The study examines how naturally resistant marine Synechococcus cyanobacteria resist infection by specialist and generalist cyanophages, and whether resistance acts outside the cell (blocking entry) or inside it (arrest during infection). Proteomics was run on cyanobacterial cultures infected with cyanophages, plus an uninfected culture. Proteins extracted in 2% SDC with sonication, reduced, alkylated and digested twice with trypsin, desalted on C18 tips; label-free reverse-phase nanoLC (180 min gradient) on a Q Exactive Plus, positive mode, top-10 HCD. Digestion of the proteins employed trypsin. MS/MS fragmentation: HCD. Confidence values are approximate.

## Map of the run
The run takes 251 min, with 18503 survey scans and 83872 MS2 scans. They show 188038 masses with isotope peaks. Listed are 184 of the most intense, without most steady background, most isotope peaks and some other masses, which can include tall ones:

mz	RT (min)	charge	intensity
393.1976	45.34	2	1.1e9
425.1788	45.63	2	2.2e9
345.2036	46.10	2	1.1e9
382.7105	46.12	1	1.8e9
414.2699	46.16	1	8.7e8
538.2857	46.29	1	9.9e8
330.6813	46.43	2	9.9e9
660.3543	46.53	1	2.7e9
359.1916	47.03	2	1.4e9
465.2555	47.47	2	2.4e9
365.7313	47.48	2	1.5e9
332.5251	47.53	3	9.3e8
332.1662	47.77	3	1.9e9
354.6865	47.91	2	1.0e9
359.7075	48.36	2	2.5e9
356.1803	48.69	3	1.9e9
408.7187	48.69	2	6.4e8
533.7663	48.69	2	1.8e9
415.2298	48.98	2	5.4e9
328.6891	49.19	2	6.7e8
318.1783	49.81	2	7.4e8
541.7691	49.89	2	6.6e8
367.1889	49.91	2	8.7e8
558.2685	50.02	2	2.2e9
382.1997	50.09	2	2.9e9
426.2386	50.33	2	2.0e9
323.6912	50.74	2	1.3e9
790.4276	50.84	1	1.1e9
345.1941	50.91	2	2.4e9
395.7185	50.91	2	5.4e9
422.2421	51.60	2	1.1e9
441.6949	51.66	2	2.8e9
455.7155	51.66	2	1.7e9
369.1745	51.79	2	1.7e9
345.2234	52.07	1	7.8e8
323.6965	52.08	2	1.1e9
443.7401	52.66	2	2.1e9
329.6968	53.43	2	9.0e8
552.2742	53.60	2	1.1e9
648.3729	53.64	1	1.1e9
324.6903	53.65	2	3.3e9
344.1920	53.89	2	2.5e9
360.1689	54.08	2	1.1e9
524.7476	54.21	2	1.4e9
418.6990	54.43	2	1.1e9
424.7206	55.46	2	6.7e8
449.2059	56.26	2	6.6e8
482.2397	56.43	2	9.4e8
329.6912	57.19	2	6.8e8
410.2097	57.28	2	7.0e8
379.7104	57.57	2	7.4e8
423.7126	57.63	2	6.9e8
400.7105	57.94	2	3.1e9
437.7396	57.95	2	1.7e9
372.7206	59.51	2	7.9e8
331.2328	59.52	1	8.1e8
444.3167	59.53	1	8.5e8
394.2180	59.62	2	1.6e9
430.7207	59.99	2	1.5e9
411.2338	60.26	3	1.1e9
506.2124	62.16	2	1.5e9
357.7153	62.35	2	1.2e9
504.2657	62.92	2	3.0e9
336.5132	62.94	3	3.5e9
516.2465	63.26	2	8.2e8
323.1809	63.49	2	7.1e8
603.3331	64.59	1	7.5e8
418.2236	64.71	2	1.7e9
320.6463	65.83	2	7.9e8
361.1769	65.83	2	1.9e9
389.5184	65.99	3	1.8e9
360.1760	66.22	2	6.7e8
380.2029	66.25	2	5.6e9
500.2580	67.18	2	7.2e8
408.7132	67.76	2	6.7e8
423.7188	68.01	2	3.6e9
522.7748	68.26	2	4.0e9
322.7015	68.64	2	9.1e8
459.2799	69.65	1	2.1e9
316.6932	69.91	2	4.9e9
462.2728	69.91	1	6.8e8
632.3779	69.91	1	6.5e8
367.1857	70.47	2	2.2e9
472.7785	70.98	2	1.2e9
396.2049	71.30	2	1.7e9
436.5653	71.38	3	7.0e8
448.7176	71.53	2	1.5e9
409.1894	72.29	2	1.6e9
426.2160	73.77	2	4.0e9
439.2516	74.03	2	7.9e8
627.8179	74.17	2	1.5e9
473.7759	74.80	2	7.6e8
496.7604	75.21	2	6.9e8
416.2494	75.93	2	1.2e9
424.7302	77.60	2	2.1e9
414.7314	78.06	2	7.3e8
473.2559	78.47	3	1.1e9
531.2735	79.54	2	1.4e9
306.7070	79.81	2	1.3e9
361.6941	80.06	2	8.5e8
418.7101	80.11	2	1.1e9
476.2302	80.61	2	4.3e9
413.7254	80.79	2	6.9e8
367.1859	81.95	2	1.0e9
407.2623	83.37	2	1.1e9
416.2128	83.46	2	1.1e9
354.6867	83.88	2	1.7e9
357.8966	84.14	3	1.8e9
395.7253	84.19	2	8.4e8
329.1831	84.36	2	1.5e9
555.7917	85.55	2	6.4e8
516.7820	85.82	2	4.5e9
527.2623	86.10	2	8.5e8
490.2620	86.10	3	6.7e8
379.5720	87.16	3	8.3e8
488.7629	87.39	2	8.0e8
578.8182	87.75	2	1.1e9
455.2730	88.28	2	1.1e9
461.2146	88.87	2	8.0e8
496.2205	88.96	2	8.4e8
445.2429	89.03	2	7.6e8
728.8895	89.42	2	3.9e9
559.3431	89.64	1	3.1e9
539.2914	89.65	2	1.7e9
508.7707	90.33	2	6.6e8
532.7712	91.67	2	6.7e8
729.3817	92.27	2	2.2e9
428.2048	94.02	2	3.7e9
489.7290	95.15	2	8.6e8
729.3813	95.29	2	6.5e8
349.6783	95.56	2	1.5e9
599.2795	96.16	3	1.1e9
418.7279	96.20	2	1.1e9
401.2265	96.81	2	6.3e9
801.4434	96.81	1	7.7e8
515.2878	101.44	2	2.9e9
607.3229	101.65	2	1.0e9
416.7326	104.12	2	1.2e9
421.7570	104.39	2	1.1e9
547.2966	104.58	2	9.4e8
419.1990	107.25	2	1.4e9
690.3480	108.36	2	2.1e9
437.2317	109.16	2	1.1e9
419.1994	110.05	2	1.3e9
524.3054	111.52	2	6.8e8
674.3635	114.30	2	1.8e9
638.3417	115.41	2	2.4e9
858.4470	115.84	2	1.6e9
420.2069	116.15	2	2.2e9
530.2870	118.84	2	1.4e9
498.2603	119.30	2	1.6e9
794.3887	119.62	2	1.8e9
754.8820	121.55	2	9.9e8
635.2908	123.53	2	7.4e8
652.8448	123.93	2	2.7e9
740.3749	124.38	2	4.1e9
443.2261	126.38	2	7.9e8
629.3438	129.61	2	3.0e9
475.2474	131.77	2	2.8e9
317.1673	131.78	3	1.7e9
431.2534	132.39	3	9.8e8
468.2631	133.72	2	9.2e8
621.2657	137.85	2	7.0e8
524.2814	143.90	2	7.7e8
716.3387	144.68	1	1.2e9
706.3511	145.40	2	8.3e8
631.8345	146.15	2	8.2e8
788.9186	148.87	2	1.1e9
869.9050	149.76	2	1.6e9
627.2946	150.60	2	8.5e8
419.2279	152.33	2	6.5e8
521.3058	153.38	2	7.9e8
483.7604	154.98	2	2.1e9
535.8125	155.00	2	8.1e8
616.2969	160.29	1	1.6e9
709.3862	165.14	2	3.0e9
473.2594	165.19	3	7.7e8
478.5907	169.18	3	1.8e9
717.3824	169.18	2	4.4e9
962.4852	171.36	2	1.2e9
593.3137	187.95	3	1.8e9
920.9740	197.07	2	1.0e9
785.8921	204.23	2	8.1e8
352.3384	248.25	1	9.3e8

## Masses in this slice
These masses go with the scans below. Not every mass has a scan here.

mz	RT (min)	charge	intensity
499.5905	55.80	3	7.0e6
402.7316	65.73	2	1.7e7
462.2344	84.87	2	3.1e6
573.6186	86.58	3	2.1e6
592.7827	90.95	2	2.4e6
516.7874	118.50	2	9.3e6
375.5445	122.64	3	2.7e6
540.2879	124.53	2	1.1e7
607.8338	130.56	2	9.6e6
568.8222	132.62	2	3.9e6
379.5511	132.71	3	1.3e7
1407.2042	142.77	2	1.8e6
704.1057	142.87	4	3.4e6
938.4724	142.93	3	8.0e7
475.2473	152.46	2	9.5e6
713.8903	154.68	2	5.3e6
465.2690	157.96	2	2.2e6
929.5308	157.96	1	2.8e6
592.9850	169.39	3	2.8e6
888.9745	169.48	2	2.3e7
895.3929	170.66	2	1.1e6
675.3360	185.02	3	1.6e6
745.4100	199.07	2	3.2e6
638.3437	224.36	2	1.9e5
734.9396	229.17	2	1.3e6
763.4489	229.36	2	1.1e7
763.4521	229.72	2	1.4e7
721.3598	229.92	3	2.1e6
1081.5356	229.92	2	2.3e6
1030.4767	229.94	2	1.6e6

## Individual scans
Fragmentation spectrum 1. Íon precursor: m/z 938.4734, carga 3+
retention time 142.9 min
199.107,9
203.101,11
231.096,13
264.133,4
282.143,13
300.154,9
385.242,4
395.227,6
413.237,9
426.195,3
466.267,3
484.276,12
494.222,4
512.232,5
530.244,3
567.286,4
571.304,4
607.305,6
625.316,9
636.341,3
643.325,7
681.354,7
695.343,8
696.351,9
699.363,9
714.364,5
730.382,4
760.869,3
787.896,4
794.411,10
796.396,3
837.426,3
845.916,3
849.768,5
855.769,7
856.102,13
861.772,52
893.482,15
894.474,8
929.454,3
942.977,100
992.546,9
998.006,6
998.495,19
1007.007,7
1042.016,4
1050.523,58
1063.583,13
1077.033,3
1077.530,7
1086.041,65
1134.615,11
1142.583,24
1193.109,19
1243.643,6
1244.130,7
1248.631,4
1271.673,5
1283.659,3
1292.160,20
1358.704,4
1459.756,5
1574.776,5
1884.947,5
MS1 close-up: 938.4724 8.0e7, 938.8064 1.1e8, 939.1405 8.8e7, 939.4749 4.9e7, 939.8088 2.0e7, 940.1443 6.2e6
Match: TEPTTLASQPNVDTSHAAVVVQQTYR [confident, 99%]
Peak identities: y4 at 567.286, y5 at 695.343, y6 at 794.411, y7 at 893.482, y8 at 992.546, y9 at 1063.583, y10 at 1134.615, y11 at 1271.673, y11++ at 636.341, y12 at 1358.704, y13 at 1459.756, y13++ at 730.382, y14 at 1574.776, y14++ at 787.896, y15++ at 837.426, y17 at 1884.947, y17++ at 942.977, y18++ at 1007.007, y19++ at 1050.523, y20++ at 1086.041, y21++ at 1142.583, y22++ at 1193.109, y24++ at 1292.160, y24+++ at 861.772, b2 at 231.096, b5 at 530.244, b6 at 643.325, b7 at 714.364, b9 at 929.454, y18-H2O++ at 998.006, y18-NH3++ at 998.495, y19-NH3++ at 1042.016, y20-H2O++ at 1077.033, y20-NH3++ at 1077.530, b5-H2O at 512.232, b6-H2O at 625.316, b7-H2O at 696.351, a2 at 203.101, a3 at 300.154, int PT at 199.107, int PTTL at 413.237, int PNVD at 426.195, int PTTLA at 484.276, int PTTLAS at 571.304

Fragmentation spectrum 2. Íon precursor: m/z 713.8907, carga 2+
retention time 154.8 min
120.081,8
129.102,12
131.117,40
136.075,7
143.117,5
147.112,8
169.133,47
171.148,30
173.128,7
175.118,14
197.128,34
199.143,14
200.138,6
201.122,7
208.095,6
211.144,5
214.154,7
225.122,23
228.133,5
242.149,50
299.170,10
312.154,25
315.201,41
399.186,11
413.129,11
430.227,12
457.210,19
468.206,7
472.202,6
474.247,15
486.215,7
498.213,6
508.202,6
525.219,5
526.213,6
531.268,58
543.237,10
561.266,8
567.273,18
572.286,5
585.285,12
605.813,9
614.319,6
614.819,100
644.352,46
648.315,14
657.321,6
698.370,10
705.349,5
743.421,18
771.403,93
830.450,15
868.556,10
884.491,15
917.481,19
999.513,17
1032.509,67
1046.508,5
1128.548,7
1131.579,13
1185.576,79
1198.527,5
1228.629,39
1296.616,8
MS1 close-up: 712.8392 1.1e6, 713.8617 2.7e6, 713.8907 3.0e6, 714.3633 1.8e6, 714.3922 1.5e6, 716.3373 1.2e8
Match: VVPVDSSVLGPMAR [confident, 99%]
Peak identities: y1 at 175.118, y4 at 474.247, y5 at 531.268, y6 at 644.352, y7 at 743.421, y8 at 830.450, y9 at 917.481, y10 at 1032.509, y11 at 1131.579, y12 at 1228.629, y12++ at 614.819, b2 at 199.143, y12-H2O++ at 605.813, a2 at 171.148, int PVD at 312.154, int PVDS at 399.186, int PVDSS at 486.215, int PVDSSV at 585.285
Another precursor seems to contribute: LQGEDIPLMDPAK (2+, m/z 713.86): y1 at 147.112, b2 at 242.149, b3 at 299.170, y3 at 315.201, y4 at 430.227, b5 at 543.237, y5 at 561.266, y7 at 771.403, y8 at 884.491, y9 at 999.513, y10 at 1128.548, y11 at 1185.576

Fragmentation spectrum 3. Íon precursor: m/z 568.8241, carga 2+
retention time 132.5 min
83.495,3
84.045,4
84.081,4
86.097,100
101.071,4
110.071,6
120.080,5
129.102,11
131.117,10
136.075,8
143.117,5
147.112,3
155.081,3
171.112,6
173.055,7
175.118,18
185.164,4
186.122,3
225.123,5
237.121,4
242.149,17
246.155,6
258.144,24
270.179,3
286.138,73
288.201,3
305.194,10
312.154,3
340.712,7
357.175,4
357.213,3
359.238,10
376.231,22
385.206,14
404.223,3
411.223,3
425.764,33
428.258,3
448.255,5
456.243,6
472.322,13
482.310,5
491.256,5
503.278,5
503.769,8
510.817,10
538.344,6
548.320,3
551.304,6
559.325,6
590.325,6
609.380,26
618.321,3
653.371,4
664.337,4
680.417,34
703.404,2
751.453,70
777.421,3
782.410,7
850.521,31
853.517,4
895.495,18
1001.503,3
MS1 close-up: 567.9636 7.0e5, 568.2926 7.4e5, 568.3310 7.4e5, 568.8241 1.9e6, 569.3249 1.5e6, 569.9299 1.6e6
Match: LQLEDHLLR [confident, 99%]
Peak identities: y1 at 175.118, y2 at 288.201, y4 at 538.344, y5 at 653.371, y6 at 782.410, y7 at 895.495, y7++ at 448.255, b2 at 242.149, y8-H2O++ at 503.278, y8-NH3++ at 503.769, b2-NH3 at 225.123, imm. E-H2O at 84.045, imm. L/I at 86.097, imm. Q at 101.071, imm. H at 110.071

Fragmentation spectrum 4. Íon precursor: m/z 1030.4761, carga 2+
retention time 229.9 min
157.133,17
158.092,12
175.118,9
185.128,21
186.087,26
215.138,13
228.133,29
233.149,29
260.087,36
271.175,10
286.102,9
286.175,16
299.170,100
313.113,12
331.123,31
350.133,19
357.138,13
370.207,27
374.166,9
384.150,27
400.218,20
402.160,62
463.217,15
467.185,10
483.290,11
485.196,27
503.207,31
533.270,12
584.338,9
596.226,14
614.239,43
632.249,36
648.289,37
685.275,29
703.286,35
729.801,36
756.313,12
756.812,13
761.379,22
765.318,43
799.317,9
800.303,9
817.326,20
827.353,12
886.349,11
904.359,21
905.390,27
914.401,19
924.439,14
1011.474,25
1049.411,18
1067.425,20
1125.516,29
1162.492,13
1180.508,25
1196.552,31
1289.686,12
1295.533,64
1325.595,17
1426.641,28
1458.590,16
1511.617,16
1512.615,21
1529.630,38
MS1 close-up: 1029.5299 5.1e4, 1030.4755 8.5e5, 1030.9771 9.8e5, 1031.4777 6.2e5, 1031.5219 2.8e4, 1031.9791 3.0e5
Match: SGDAATEANSYIDYAINALT [confident, 99%]
Peak identities: y2 at 233.149, b3 at 260.087, b4 at 331.123, b5 at 402.160, b6 at 503.207, b7 at 632.249, b8 at 703.286, b9 at 817.326, b10 at 904.359, b11 at 1067.425, b12 at 1180.508, b13 at 1295.533, b14 at 1458.590, b15 at 1529.630, y2-H2O at 215.138, y3-H2O at 286.175, y4-H2O at 400.218, y6-H2O at 584.338, b4-H2O at 313.113, b5-H2O at 384.150, b6-H2O at 485.196, b7-H2O at 614.239, b8-H2O at 685.275, b9-H2O at 799.317, b9-NH3 at 800.303, b10-H2O at 886.349, b11-H2O at 1049.411, b12-H2O at 1162.492, b15-H2O at 1511.617, b15-NH3 at 1512.615, a5 at 374.166, int AI-CO at 157.133, int AN-CO at 158.092, int AI at 185.128, int AN at 186.087, int IN at 228.133, int AIN at 299.170, int DYA at 350.133, int AINA at 370.207, int IDYA at 463.217

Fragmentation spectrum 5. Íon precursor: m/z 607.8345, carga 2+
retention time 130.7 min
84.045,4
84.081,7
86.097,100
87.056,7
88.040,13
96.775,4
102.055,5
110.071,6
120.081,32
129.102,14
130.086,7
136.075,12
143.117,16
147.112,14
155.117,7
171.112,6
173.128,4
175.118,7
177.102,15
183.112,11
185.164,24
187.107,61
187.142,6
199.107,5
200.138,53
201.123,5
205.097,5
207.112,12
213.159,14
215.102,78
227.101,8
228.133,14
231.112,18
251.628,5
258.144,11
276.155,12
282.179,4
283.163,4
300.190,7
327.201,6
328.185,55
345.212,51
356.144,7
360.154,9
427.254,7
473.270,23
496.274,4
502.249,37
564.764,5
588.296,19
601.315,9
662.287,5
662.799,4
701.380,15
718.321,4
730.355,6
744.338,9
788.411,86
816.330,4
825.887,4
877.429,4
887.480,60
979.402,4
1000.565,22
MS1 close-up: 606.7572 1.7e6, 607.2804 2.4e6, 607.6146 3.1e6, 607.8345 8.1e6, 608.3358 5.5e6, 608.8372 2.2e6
Match: DVIVSIDGAPTK [confident, 99%]
Peak identities: y1 at 147.112, y3 at 345.212, y5 at 473.270, y6 at 588.296, y7 at 701.380, y8 at 788.411, y9 at 887.480, y10 at 1000.565, b2 at 215.102, b3 at 328.185, b4 at 427.254, y1-H2O at 129.102, y1-NH3 at 130.086, y3-H2O at 327.201, b5-H2O at 496.274, a1 at 88.040, a2 at 187.107, a3 at 300.190, int PT-CO at 171.112, int SI-CO at 173.128, int SI-H2O at 183.112, int VI-CO at 185.164, int PT at 199.107, int SI at 201.123, int VI at 213.159, imm. K-NH3 at 84.081, imm. L/I at 86.097

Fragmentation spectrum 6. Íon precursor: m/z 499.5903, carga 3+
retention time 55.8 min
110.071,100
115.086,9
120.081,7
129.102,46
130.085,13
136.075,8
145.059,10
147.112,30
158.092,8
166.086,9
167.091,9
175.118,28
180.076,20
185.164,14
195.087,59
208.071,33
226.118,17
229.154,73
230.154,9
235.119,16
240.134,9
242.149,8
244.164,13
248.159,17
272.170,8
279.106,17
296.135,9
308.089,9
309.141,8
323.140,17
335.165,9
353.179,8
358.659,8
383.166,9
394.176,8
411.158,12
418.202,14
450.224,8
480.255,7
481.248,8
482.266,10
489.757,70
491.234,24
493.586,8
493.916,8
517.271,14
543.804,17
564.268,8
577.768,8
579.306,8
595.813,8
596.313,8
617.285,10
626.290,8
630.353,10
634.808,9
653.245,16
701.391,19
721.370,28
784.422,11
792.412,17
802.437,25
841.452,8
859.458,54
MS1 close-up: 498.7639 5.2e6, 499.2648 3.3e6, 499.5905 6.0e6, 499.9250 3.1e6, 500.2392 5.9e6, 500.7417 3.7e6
Match: GSEHPHAAQKPQPL [likely, 65%]
Peak identities: y2 at 229.154, y10++ at 543.804, b2 at 145.059, b4 at 411.158, b6++ at 323.140, b7++ at 358.659, b8++ at 394.176, b12++ at 634.808, b12-NH3++ at 626.290, a4 at 383.166, prec-H2O+++ at 493.586, prec-NH3+++ at 493.916, int QKPQ at 482.266, imm. H at 110.071

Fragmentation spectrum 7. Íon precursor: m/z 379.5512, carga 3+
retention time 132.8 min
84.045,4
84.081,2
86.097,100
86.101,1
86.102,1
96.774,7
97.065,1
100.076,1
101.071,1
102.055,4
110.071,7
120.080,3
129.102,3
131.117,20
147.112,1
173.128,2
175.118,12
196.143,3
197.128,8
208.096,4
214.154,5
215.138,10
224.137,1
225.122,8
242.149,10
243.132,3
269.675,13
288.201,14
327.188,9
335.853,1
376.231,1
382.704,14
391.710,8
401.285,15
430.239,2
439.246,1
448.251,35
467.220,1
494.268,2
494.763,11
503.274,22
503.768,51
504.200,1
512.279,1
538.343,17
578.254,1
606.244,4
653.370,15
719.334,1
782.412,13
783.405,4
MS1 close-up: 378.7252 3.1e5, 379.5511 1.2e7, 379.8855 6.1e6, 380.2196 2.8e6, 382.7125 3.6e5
The same neutral mass as scan 3, at another charge and at about the same time. The peaks in common include scan 3's b2, y1, y2, y4, y5, y6 and y7++.
Match: LQLEDHLLR [confident, 99%]
Peak identities: y1 at 175.118, y2 at 288.201, y3 at 401.285, y4 at 538.343, y4++ at 269.675, y5 at 653.370, y5++ at 327.188, y6 at 782.412, y6++ at 391.710, y7++ at 448.251, y8++ at 512.279, b2 at 242.149, y6-H2O++ at 382.704, y7-H2O++ at 439.246, y8-H2O++ at 503.274, y8-NH3++ at 503.768, b2-H2O at 224.137, b2-NH3 at 225.122, b6-NH3 at 719.334, a2 at 214.154, int LE-CO at 215.138, int LE at 243.132, imm. E-H2O at 84.045, imm. L/I at 86.097, imm. Q at 101.071, imm. E at 102.055, imm. H at 110.071

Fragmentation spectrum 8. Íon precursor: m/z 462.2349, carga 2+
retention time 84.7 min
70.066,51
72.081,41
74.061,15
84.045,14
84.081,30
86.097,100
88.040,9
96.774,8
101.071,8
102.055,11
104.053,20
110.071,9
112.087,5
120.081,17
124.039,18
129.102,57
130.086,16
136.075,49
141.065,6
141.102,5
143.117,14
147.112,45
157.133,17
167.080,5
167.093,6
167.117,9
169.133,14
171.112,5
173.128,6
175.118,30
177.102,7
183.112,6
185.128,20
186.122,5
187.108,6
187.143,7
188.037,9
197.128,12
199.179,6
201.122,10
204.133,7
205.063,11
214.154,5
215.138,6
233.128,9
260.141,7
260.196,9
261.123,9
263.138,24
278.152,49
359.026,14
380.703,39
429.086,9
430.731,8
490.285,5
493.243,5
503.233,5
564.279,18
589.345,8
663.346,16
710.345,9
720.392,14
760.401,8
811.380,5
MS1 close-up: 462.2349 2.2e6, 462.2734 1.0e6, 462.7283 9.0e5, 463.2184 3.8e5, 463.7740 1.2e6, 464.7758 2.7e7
Match: YPVAMASGK [confident, 99%]
Peak identities: y1 at 147.112, y2 at 204.133, y5 at 493.243, y6 at 564.279, y7 at 663.346, y8 at 760.401, y8++ at 380.703, b2 at 261.123, y1-H2O at 129.102, y1-NH3 at 130.086, y2-H2O at 186.122, y2-NH3 at 187.108, a2 at 233.128, imm. P at 70.066, imm. V at 72.081, imm. K-NH3 at 84.081, imm. M at 104.053, imm. Y at 136.075

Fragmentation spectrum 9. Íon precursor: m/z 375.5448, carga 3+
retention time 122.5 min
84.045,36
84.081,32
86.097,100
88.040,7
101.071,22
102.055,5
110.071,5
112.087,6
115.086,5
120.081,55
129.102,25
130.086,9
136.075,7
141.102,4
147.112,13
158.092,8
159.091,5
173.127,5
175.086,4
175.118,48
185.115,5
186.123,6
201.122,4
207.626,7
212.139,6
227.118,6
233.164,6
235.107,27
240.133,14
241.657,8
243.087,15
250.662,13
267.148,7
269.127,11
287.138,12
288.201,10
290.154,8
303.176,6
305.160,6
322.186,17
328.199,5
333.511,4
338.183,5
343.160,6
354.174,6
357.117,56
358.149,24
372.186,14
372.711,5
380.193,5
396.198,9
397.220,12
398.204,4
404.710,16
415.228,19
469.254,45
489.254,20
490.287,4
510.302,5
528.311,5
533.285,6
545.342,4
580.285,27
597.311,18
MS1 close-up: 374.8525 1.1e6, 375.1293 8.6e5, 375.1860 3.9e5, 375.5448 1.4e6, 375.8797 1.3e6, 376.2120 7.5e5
Match: [Carbamidomethyl]-AKASIQFFR [possible, 60%]; alternatively AK[Carbamidomethyl]ASIQFFR [unlikely, 15%]
Localization is not certain.
Peak identities (best match): y1 at 175.118, y2 at 322.186, y3 at 469.254, y4 at 597.311, b3 at 328.199, b4 at 415.228, b5 at 528.311, y1-NH3 at 158.092, y2-NH3 at 305.160, y4-NH3 at 580.285, b2-NH3 at 240.133, b2-H2O++ at 120.081, b4-H2O at 397.220, b4-NH3 at 398.204, b5-H2O at 510.302, a1 at 101.071, int SI-CO at 173.127, int SI at 201.122, imm. Q-NH3 at 84.045, imm. K-NH3 at 84.081, imm. L/I at 86.097, imm. R-NH3 at 112.087

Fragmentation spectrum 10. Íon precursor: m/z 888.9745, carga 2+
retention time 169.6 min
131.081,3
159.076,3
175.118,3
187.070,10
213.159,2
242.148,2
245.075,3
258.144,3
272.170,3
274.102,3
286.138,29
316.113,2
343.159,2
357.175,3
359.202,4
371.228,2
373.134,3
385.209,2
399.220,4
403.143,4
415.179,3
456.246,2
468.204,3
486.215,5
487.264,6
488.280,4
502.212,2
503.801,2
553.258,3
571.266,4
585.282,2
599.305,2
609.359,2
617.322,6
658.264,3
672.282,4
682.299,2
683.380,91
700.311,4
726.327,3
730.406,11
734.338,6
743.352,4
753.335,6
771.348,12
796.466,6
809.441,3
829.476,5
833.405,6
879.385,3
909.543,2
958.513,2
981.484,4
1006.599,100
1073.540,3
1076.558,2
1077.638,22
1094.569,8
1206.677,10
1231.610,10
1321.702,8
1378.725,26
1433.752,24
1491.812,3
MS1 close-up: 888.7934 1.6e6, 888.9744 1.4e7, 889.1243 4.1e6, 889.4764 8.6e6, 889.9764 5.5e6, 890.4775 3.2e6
Match: GEVLGDEAPLIPVGASPR [confident, 99%]
Peak identities: y1 at 175.118, y2 at 272.170, y3 at 359.202, y5 at 487.264, y7 at 683.380, y8 at 796.466, y9 at 909.543, y10 at 1006.599, y10++ at 503.801, y11 at 1077.638, y12 at 1206.677, y13 at 1321.702, y14 at 1378.725, y15 at 1491.812, b2 at 187.070, b3 at 286.138, b4 at 399.220, b5 at 456.246, b6 at 571.266, b7 at 700.311, b8 at 771.348, b10 at 981.484, b11 at 1094.569, b6-H2O at 553.258, b7-H2O at 682.299, b8-H2O at 753.335, b11-H2O at 1076.558, a2 at 159.076, a3 at 258.144, a4 at 371.228, a8 at 743.352, int VL at 213.159, int DE at 245.075, int DEA at 316.113, int GDEA at 373.134, int VLGD at 385.209, int LGDE at 415.179

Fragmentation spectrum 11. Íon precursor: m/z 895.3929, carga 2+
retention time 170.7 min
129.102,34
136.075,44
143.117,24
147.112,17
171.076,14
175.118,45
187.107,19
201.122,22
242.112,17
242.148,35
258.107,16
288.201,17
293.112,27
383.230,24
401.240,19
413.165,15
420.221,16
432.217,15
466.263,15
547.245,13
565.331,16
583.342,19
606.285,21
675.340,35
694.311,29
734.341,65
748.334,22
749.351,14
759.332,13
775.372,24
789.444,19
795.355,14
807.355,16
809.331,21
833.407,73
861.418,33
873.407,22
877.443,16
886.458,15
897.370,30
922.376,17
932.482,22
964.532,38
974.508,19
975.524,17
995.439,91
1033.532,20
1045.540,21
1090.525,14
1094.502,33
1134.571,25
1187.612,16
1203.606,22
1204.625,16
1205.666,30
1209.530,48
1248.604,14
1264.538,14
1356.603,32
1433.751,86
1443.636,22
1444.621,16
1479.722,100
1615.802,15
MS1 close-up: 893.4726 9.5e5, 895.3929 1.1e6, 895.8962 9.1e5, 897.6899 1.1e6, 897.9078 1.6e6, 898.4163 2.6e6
Match: ASTSSFDVVSDFDRQE [confident, 99%]
Peak identities: y3 at 432.217, y4 at 547.245, y5 at 694.311, y6 at 809.331, y8 at 995.439, y9 at 1094.502, y10 at 1209.530, y11 at 1356.603, y12 at 1443.636, b8 at 795.355, y2-H2O at 258.107, y14-H2O++ at 807.355, b3-H2O at 242.112

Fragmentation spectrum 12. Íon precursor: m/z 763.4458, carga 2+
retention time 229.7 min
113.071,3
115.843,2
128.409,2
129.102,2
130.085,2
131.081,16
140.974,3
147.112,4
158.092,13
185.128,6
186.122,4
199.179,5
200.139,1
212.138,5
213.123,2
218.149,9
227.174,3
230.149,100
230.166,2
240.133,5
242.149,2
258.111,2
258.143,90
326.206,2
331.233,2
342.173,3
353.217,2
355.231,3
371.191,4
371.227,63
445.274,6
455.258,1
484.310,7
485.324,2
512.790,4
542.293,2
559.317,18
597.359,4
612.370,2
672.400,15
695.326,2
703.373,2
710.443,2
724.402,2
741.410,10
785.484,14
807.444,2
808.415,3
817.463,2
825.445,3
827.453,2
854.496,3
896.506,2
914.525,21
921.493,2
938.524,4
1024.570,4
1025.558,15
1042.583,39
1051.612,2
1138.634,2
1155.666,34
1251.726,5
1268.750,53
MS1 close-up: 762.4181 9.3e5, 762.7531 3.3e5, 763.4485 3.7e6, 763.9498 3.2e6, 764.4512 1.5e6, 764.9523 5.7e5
Match: [Carbamidomethyl]-TVLIQELINNIAK [possible, 60%]
Peak identities: y1 at 147.112, y2 at 218.149, y3 at 331.233, y4 at 445.274, y5 at 559.317, y6 at 672.400, y7 at 785.484, y8 at 914.525, y9 at 1042.583, y10 at 1155.666, y11 at 1268.750, b2 at 258.143, b3 at 371.227, b4 at 484.310, b5 at 612.370, b6 at 741.410, b7 at 854.496, y1-H2O at 129.102, y1-NH3 at 130.085, y2-H2O at 200.139, y5-NH3 at 542.293, y9-H2O at 1024.570, y9-NH3 at 1025.558, y9-H2O++ at 512.790, y10-NH3 at 1138.634, y11-NH3 at 1251.726, b2-H2O at 240.133, b3-H2O at 353.217, a1 at 131.081, a2 at 230.149, int IA at 185.128, int LI-CO at 199.179, int LI at 227.174, int IQ at 242.149, int INN at 342.173, int LIQ at 355.231, int IQE at 371.191, int LINN at 455.258

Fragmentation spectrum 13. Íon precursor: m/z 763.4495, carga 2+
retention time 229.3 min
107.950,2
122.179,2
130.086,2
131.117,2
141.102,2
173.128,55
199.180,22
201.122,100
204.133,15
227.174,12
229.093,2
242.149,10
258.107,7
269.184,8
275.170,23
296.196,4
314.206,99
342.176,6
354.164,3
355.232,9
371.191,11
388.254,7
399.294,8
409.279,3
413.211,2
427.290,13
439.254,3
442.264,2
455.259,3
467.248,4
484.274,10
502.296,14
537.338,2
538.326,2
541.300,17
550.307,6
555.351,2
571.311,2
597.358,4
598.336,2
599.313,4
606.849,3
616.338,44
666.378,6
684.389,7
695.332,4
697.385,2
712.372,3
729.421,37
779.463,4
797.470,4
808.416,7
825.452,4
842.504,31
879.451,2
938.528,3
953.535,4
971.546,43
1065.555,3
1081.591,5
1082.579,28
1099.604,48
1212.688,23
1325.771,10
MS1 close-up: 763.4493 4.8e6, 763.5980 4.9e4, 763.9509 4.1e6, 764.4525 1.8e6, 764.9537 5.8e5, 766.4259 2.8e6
Match: unidentified

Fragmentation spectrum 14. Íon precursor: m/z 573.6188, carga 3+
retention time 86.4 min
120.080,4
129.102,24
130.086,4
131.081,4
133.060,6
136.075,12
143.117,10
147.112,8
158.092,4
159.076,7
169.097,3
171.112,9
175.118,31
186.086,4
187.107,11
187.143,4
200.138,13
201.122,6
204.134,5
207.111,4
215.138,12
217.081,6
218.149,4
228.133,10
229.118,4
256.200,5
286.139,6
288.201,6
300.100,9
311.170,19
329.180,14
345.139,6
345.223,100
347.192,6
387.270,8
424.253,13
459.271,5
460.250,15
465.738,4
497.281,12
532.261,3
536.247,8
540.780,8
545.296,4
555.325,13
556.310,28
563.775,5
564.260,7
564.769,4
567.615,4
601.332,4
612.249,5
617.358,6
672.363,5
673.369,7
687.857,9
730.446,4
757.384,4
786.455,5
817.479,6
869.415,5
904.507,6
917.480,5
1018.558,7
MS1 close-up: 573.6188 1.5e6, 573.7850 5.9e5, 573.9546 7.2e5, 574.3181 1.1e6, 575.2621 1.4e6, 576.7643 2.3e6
Match: QGMANQANSSIDK[Carbamidomethyl]VAK [unlikely, 30%]; alternatively QGMANQANSSID[Carbamidomethyl]KVAK [unlikely, 5%]
Localization is not certain.
Peak identities (best match): y1 at 147.112, y2 at 218.149, y5 at 617.358, y6 at 730.446, y7 at 817.479, y8 at 904.507, y9 at 1018.558, y10++ at 545.296, b2 at 186.086, y1-H2O at 129.102, y1-NH3 at 130.086, y2-H2O at 200.138, y2-NH3 at 201.122, b3-NH3 at 300.100, b6-H2O at 612.249, a2 at 158.092, prec-H2O+++ at 567.615

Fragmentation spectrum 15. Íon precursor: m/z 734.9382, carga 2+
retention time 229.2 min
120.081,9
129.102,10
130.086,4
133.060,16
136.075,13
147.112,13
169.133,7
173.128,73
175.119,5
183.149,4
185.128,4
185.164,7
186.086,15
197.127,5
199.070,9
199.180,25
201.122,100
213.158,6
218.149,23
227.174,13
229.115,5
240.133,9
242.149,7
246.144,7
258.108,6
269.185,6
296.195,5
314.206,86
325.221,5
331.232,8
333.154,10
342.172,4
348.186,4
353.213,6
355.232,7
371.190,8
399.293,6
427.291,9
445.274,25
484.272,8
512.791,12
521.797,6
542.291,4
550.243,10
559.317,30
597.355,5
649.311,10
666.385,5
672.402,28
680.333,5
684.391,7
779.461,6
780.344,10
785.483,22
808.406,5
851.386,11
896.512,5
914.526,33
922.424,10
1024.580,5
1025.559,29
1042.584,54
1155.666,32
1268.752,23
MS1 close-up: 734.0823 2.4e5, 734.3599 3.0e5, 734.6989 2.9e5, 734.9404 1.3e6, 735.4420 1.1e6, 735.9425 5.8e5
Match: TVLIQELINNIAK [confident, 99%]
Peak identities: y1 at 147.112, y2 at 218.149, y3 at 331.232, y4 at 445.274, y5 at 559.317, y6 at 672.402, y7 at 785.483, y8 at 914.526, y9 at 1042.584, y9++ at 521.797, y10 at 1155.666, y11 at 1268.752, b2 at 201.122, b3 at 314.206, b4 at 427.291, b6 at 684.391, y1-H2O at 129.102, y1-NH3 at 130.086, y5-NH3 at 542.291, y8-H2O at 896.512, y9-H2O at 1024.580, y9-NH3 at 1025.559, y9-H2O++ at 512.791, b3-H2O at 296.195, b6-H2O at 666.385, b7-H2O at 779.461, a2 at 173.128, a4 at 399.293, int IA at 185.128, int VL-CO at 185.164, int LI-CO at 199.180, int VL at 213.158, int LI at 227.174, int IQ at 242.149, int QE at 258.108, int LIQ at 355.232, int IQE at 371.190, int LIQE at 484.272

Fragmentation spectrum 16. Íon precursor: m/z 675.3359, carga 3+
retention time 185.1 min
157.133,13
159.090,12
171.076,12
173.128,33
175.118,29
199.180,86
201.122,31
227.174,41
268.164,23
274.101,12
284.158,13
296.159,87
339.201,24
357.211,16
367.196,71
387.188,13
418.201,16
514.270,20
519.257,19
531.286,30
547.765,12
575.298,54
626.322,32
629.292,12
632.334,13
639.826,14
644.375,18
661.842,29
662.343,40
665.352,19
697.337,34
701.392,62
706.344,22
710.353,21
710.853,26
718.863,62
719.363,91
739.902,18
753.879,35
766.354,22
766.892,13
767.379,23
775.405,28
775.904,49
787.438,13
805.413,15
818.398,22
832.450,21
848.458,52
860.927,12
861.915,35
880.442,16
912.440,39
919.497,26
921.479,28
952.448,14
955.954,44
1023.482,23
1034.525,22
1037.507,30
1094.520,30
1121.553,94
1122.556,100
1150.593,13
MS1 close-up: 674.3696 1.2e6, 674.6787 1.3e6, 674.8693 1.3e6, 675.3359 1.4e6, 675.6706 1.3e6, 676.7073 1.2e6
Match: ISTSEIDALAAM[Oxidation]VSDSNKR [confident, 99%]
Peak identities: y1 at 175.118, y6 at 706.344, y7 at 805.413, y8 at 952.448, y9 at 1023.482, y10 at 1094.520, y10++ at 547.765, y12++ at 639.826, y13++ at 697.337, y14++ at 753.879, y15++ at 818.398, y16++ at 861.915, y17++ at 912.440, y18++ at 955.954, b2 at 201.122, y17-CH4SO++ at 880.442, b3-H2O at 284.158, a2 at 173.128

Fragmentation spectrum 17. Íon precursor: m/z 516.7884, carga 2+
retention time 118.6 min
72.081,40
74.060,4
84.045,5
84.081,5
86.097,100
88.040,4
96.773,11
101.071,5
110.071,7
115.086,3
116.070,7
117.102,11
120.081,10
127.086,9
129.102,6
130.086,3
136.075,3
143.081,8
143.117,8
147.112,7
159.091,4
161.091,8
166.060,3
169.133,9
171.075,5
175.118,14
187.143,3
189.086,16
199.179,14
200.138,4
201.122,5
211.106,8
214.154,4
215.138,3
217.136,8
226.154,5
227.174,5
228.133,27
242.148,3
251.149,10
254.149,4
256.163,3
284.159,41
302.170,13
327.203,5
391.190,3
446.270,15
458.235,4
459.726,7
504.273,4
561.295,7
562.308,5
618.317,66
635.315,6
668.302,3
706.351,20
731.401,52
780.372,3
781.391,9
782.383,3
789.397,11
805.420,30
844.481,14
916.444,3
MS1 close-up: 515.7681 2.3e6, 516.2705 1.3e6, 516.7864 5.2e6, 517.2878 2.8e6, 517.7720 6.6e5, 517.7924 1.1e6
Match: STIIGDSLAR [confident, 99%]
Peak identities: y1 at 175.118, y4 at 446.270, y5 at 561.295, y6 at 618.317, y7 at 731.401, y8 at 844.481, b2 at 189.086, b3 at 302.170, b2-H2O at 171.075, b3-H2O at 284.159, a2 at 161.091, int TI-CO at 187.143, int II-CO at 199.179, int SL at 201.122, int TI at 215.138, int II at 227.174, imm. T at 74.060, imm. L/I at 86.097, imm. D at 88.040

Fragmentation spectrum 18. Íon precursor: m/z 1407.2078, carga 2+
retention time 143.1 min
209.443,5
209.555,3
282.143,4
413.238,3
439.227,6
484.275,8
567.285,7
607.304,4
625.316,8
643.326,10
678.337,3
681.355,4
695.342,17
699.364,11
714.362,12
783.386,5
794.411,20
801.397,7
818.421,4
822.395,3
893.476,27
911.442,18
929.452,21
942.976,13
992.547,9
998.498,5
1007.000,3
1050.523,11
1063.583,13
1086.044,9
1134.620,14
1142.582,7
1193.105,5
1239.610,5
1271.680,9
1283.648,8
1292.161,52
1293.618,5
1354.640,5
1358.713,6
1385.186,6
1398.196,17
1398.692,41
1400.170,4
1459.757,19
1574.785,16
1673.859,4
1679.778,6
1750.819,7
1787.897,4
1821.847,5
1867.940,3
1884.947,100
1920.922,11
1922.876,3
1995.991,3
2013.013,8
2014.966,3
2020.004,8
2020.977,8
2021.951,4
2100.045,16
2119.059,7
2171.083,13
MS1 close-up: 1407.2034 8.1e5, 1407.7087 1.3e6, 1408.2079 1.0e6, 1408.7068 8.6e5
Same neutral mass as scan 1, at another charge and at about the same time. Recurring here: scan 1's y17, y17++, y18++, y19++, y20++, y21++, y22++ and y24++.
Match: TEPTTLASQPNVDTSHAAVVVQQTYR [confident, 99%]
Peak identities: y3 at 439.227, y4 at 567.285, y5 at 695.342, y6 at 794.411, y7 at 893.476, y8 at 992.547, y9 at 1063.583, y10 at 1134.620, y11 at 1271.680, y12 at 1358.713, y13 at 1459.757, y14 at 1574.785, y15 at 1673.859, y16 at 1787.897, y17 at 1884.947, y17++ at 942.976, y18 at 2013.013, y18++ at 1007.000, y19 at 2100.045, y19++ at 1050.523, y20 at 2171.083, y20++ at 1086.044, y21++ at 1142.582, y22++ at 1193.105, y24++ at 1292.161, b6 at 643.326, b7 at 714.362, b8 at 801.397, b9 at 929.452, b12 at 1239.610, b13 at 1354.640, b16 at 1679.778, b17 at 1750.819, b18 at 1821.847, b19 at 1920.922, b20 at 2020.004, b21 at 2119.059, y18-NH3 at 1995.991, y18-NH3++ at 998.498, y24-NH3++ at 1283.648, b6-H2O at 625.316, b8-H2O at 783.386, prec-H2O++ at 1398.196, prec-NH3++ at 1398.692, int PTTL at 413.238, int PTTLA at 484.275

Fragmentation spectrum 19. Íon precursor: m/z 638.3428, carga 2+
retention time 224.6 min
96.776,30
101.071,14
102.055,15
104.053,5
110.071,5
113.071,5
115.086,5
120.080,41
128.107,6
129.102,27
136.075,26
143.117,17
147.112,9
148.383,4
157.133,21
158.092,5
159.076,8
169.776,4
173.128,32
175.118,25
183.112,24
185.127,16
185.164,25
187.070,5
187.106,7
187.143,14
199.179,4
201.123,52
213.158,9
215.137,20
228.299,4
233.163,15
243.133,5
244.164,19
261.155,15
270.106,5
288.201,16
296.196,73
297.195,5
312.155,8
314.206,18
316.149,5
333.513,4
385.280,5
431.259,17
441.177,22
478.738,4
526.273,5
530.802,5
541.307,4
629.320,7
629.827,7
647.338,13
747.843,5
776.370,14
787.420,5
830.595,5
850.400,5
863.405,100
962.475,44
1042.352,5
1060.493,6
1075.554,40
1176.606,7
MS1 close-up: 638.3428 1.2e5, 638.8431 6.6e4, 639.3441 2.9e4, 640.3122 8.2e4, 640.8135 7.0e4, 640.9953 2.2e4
Match: VTLVSESEGLNK [confident, 99%]
Peak identities: y1 at 147.112, y2 at 261.155, y4 at 431.259, y6 at 647.338, y7 at 776.370, y8 at 863.405, y9 at 962.475, y10 at 1075.554, y11 at 1176.606, b2 at 201.123, b3 at 314.206, y1-H2O at 129.102, y6-H2O at 629.320, b2-H2O at 183.112, b3-H2O at 296.196, a2 at 173.128, prec-NH3++ at 629.827, int EG-CO at 159.076, int LV-CO at 185.164, int EG at 187.070, int VS at 187.106, int TL-CO at 187.143, int LV at 213.158, int TL at 215.137, int VSE at 316.149, imm. E at 102.055

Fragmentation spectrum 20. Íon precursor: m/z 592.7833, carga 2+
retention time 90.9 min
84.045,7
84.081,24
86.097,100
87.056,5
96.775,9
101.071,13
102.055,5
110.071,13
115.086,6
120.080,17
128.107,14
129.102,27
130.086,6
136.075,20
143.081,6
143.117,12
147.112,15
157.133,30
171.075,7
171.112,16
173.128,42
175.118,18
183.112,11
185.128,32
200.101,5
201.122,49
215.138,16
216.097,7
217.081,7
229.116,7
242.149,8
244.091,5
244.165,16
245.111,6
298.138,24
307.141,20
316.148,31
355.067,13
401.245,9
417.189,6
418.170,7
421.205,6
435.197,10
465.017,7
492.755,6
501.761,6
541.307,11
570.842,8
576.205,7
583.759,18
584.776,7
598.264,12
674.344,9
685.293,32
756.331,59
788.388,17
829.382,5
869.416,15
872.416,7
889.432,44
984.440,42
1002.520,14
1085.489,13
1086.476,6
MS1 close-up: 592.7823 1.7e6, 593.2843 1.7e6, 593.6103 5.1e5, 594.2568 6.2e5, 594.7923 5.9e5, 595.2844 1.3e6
Match: VTDIASYQC[Carbamidomethyl]K [confident, 99%]
Peak identities: y1 at 147.112, y2 at 307.141, y3 at 435.197, y4 at 598.264, y5 at 685.293, y6 at 756.331, y7 at 869.416, y8 at 984.440, y9 at 1085.489, b2 at 201.122, b3 at 316.148, y1-H2O at 129.102, y1-NH3 at 130.086, y3-H2O at 417.189, y3-NH3 at 418.170, b2-H2O at 183.112, b3-H2O at 298.138, a2 at 173.128, int IA-CO at 157.133, int IA at 185.128, int TD at 217.081, int DI at 229.116, imm. Q-NH3 at 84.045, imm. K-NH3 at 84.081, imm. L/I at 86.097, imm. Q at 101.071, imm. Y at 136.075

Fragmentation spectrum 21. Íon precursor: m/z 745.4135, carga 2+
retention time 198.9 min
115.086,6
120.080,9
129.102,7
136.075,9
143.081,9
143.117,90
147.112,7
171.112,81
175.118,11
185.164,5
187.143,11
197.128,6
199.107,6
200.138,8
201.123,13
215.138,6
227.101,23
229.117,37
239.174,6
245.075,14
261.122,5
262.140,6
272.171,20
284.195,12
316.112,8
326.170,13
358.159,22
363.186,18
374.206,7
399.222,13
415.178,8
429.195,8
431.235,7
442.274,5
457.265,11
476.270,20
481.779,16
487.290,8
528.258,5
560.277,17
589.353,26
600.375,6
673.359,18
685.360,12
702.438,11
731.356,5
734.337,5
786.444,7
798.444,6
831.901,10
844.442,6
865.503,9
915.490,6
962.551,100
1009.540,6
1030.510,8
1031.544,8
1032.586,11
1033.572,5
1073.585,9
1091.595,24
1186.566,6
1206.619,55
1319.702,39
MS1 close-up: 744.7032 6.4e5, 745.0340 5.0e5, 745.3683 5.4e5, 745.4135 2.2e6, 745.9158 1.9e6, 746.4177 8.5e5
Match: AVLDEPYILLTDK [confident, 99%]
Peak identities: y1 at 147.112, y2 at 262.140, y3 at 363.186, y4 at 476.270, y5 at 589.353, y6 at 702.438, y7 at 865.503, y8 at 962.551, y8++ at 481.779, y9 at 1091.595, y10 at 1206.619, y11 at 1319.702, b2 at 171.112, b3 at 284.195, b4 at 399.222, y1-H2O at 129.102, y9-H2O at 1073.585, a2 at 143.117, int LT-CO at 187.143, int LT-H2O at 197.128, int EP-CO at 199.107, int LD-CO at 201.123, int LT at 215.138, int EP at 227.101, int LD at 229.117, int DE at 245.075, int PY at 261.122, int LDE at 358.159, int PYI at 374.206, int PYIL at 487.290, int PYILL at 600.375, imm. Y at 136.075

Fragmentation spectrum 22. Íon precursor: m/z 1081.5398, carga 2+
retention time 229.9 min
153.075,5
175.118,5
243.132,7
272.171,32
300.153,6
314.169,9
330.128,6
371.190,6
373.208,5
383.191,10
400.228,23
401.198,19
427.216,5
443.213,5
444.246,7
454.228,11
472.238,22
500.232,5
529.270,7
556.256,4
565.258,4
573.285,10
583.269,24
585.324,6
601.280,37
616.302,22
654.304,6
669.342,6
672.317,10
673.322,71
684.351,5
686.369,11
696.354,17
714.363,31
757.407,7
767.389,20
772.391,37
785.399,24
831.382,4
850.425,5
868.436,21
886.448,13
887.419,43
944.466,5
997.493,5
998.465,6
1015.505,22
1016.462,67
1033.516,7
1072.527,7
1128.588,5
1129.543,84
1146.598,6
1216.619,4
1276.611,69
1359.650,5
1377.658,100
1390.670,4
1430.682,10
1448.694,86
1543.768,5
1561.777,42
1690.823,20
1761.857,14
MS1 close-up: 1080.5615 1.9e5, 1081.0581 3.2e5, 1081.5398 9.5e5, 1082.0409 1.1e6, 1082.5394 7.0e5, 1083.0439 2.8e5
Match: TGLEAELATFLEDVGSEQPR [probable, 90%]
Peak identities: y1 at 175.118, y2 at 272.171, y3 at 400.228, y4 at 529.270, y5 at 616.302, y6 at 673.322, y7 at 772.391, y8 at 887.419, y9 at 1016.462, y10 at 1129.543, y11 at 1276.611, y12 at 1377.658, y13 at 1448.694, y14 at 1561.777, y15 at 1690.823, y16 at 1761.857, b4 at 401.198, b5 at 472.238, b6 at 601.280, b7 at 714.363, b8 at 785.399, b9 at 886.448, b10 at 1033.516, b11 at 1146.598, b13 at 1390.670, y12-H2O at 1359.650, y13-H2O at 1430.682, y14-H2O at 1543.768, b4-H2O at 383.191, b5-H2O at 454.228, b6-H2O at 583.269, b7-H2O at 696.354, b8-H2O at 767.389, b9-H2O at 868.436, b10-H2O at 1015.505, b11-H2O at 1128.588, a4 at 373.208, a5 at 444.246, a6 at 573.285, a7 at 686.369, a8 at 757.407, prec-H2O++ at 1072.527, int LE at 243.132, int GLE at 300.153, int LEA at 314.169, int EAE at 330.128, int GLEA at 371.190, int LEAE at 443.213

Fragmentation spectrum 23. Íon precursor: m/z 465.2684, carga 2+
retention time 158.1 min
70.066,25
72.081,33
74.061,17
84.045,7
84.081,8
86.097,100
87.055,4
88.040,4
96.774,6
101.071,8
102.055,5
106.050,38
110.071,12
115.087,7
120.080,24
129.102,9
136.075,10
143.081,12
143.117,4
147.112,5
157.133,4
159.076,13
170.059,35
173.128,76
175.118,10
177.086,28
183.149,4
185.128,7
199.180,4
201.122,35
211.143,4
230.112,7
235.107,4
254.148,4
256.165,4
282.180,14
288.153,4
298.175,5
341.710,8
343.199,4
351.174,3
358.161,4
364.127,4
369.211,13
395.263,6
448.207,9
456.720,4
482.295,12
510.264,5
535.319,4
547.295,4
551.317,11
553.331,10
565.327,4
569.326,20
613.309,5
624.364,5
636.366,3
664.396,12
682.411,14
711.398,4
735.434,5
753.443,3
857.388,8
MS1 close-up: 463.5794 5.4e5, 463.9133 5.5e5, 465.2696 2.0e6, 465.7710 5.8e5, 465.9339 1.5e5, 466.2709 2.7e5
Match: TVSPLALAAS [confident, 99%]
Peak identities: y1 at 106.050, y2 at 177.086, b2 at 201.122, b3 at 288.153, b6 at 569.326, b7 at 682.411, b8 at 753.443, y1-H2O at 88.040, y2-H2O at 159.076, y3-H2O at 230.112, y4-H2O at 343.199, y7-H2O at 624.364, y8-H2O at 711.398, b6-H2O at 551.317, b7-H2O at 664.396, b8-H2O at 735.434, a1 at 74.061, a2 at 173.128, int AA-CO at 115.087, int AA at 143.081, int LA-CO at 157.133, int PL-CO at 183.149, int LA at 185.128, int PL at 211.143, int ALA at 256.165, int PLA at 282.180, int SPL at 298.175, int SPLA at 369.211, int PLAL at 395.263, imm. P at 70.066, imm. V at 72.081, imm. L/I at 86.097

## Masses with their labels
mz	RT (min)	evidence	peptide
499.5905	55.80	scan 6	GSEHPHAAQKPQPL (uncertain)
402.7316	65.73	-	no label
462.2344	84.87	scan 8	YPVAMASGK
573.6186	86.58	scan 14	QGMANQANSSIDK[Carbamidomethyl]VAK (only a guess)
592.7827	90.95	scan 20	VTDIASYQC[Carbamidomethyl]K
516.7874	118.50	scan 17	STIIGDSLAR
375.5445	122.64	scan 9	[Carbamidomethyl]-AKASIQFFR (uncertain)
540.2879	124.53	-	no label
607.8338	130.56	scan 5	DVIVSIDGAPTK
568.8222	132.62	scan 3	LQLEDHLLR
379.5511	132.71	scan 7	LQLEDHLLR
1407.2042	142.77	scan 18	TEPTTLASQPNVDTSHAAVVVQQTYR
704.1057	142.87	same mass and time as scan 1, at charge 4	TEPTTLASQPNVDTSHAAVVVQQTYR
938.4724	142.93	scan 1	TEPTTLASQPNVDTSHAAVVVQQTYR
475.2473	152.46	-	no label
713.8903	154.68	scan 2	VVPVDSSVLGPMAR
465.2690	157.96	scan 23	TVSPLALAAS
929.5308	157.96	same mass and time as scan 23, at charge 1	TVSPLALAAS
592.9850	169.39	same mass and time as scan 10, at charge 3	GEVLGDEAPLIPVGASPR
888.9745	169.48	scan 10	GEVLGDEAPLIPVGASPR
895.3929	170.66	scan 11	ASTSSFDVVSDFDRQE
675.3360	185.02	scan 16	ISTSEIDALAAM[Oxidation]VSDSNKR
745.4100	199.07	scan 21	AVLDEPYILLTDK
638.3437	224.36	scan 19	VTLVSESEGLNK
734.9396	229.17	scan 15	TVLIQELINNIAK
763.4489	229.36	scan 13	no label
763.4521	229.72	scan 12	[Carbamidomethyl]-TVLIQELINNIAK (uncertain)
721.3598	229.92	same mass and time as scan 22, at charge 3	TGLEAELATFLEDVGSEQPR
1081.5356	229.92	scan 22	TGLEAELATFLEDVGSEQPR
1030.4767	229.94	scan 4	SGDAATEANSYIDYAINALT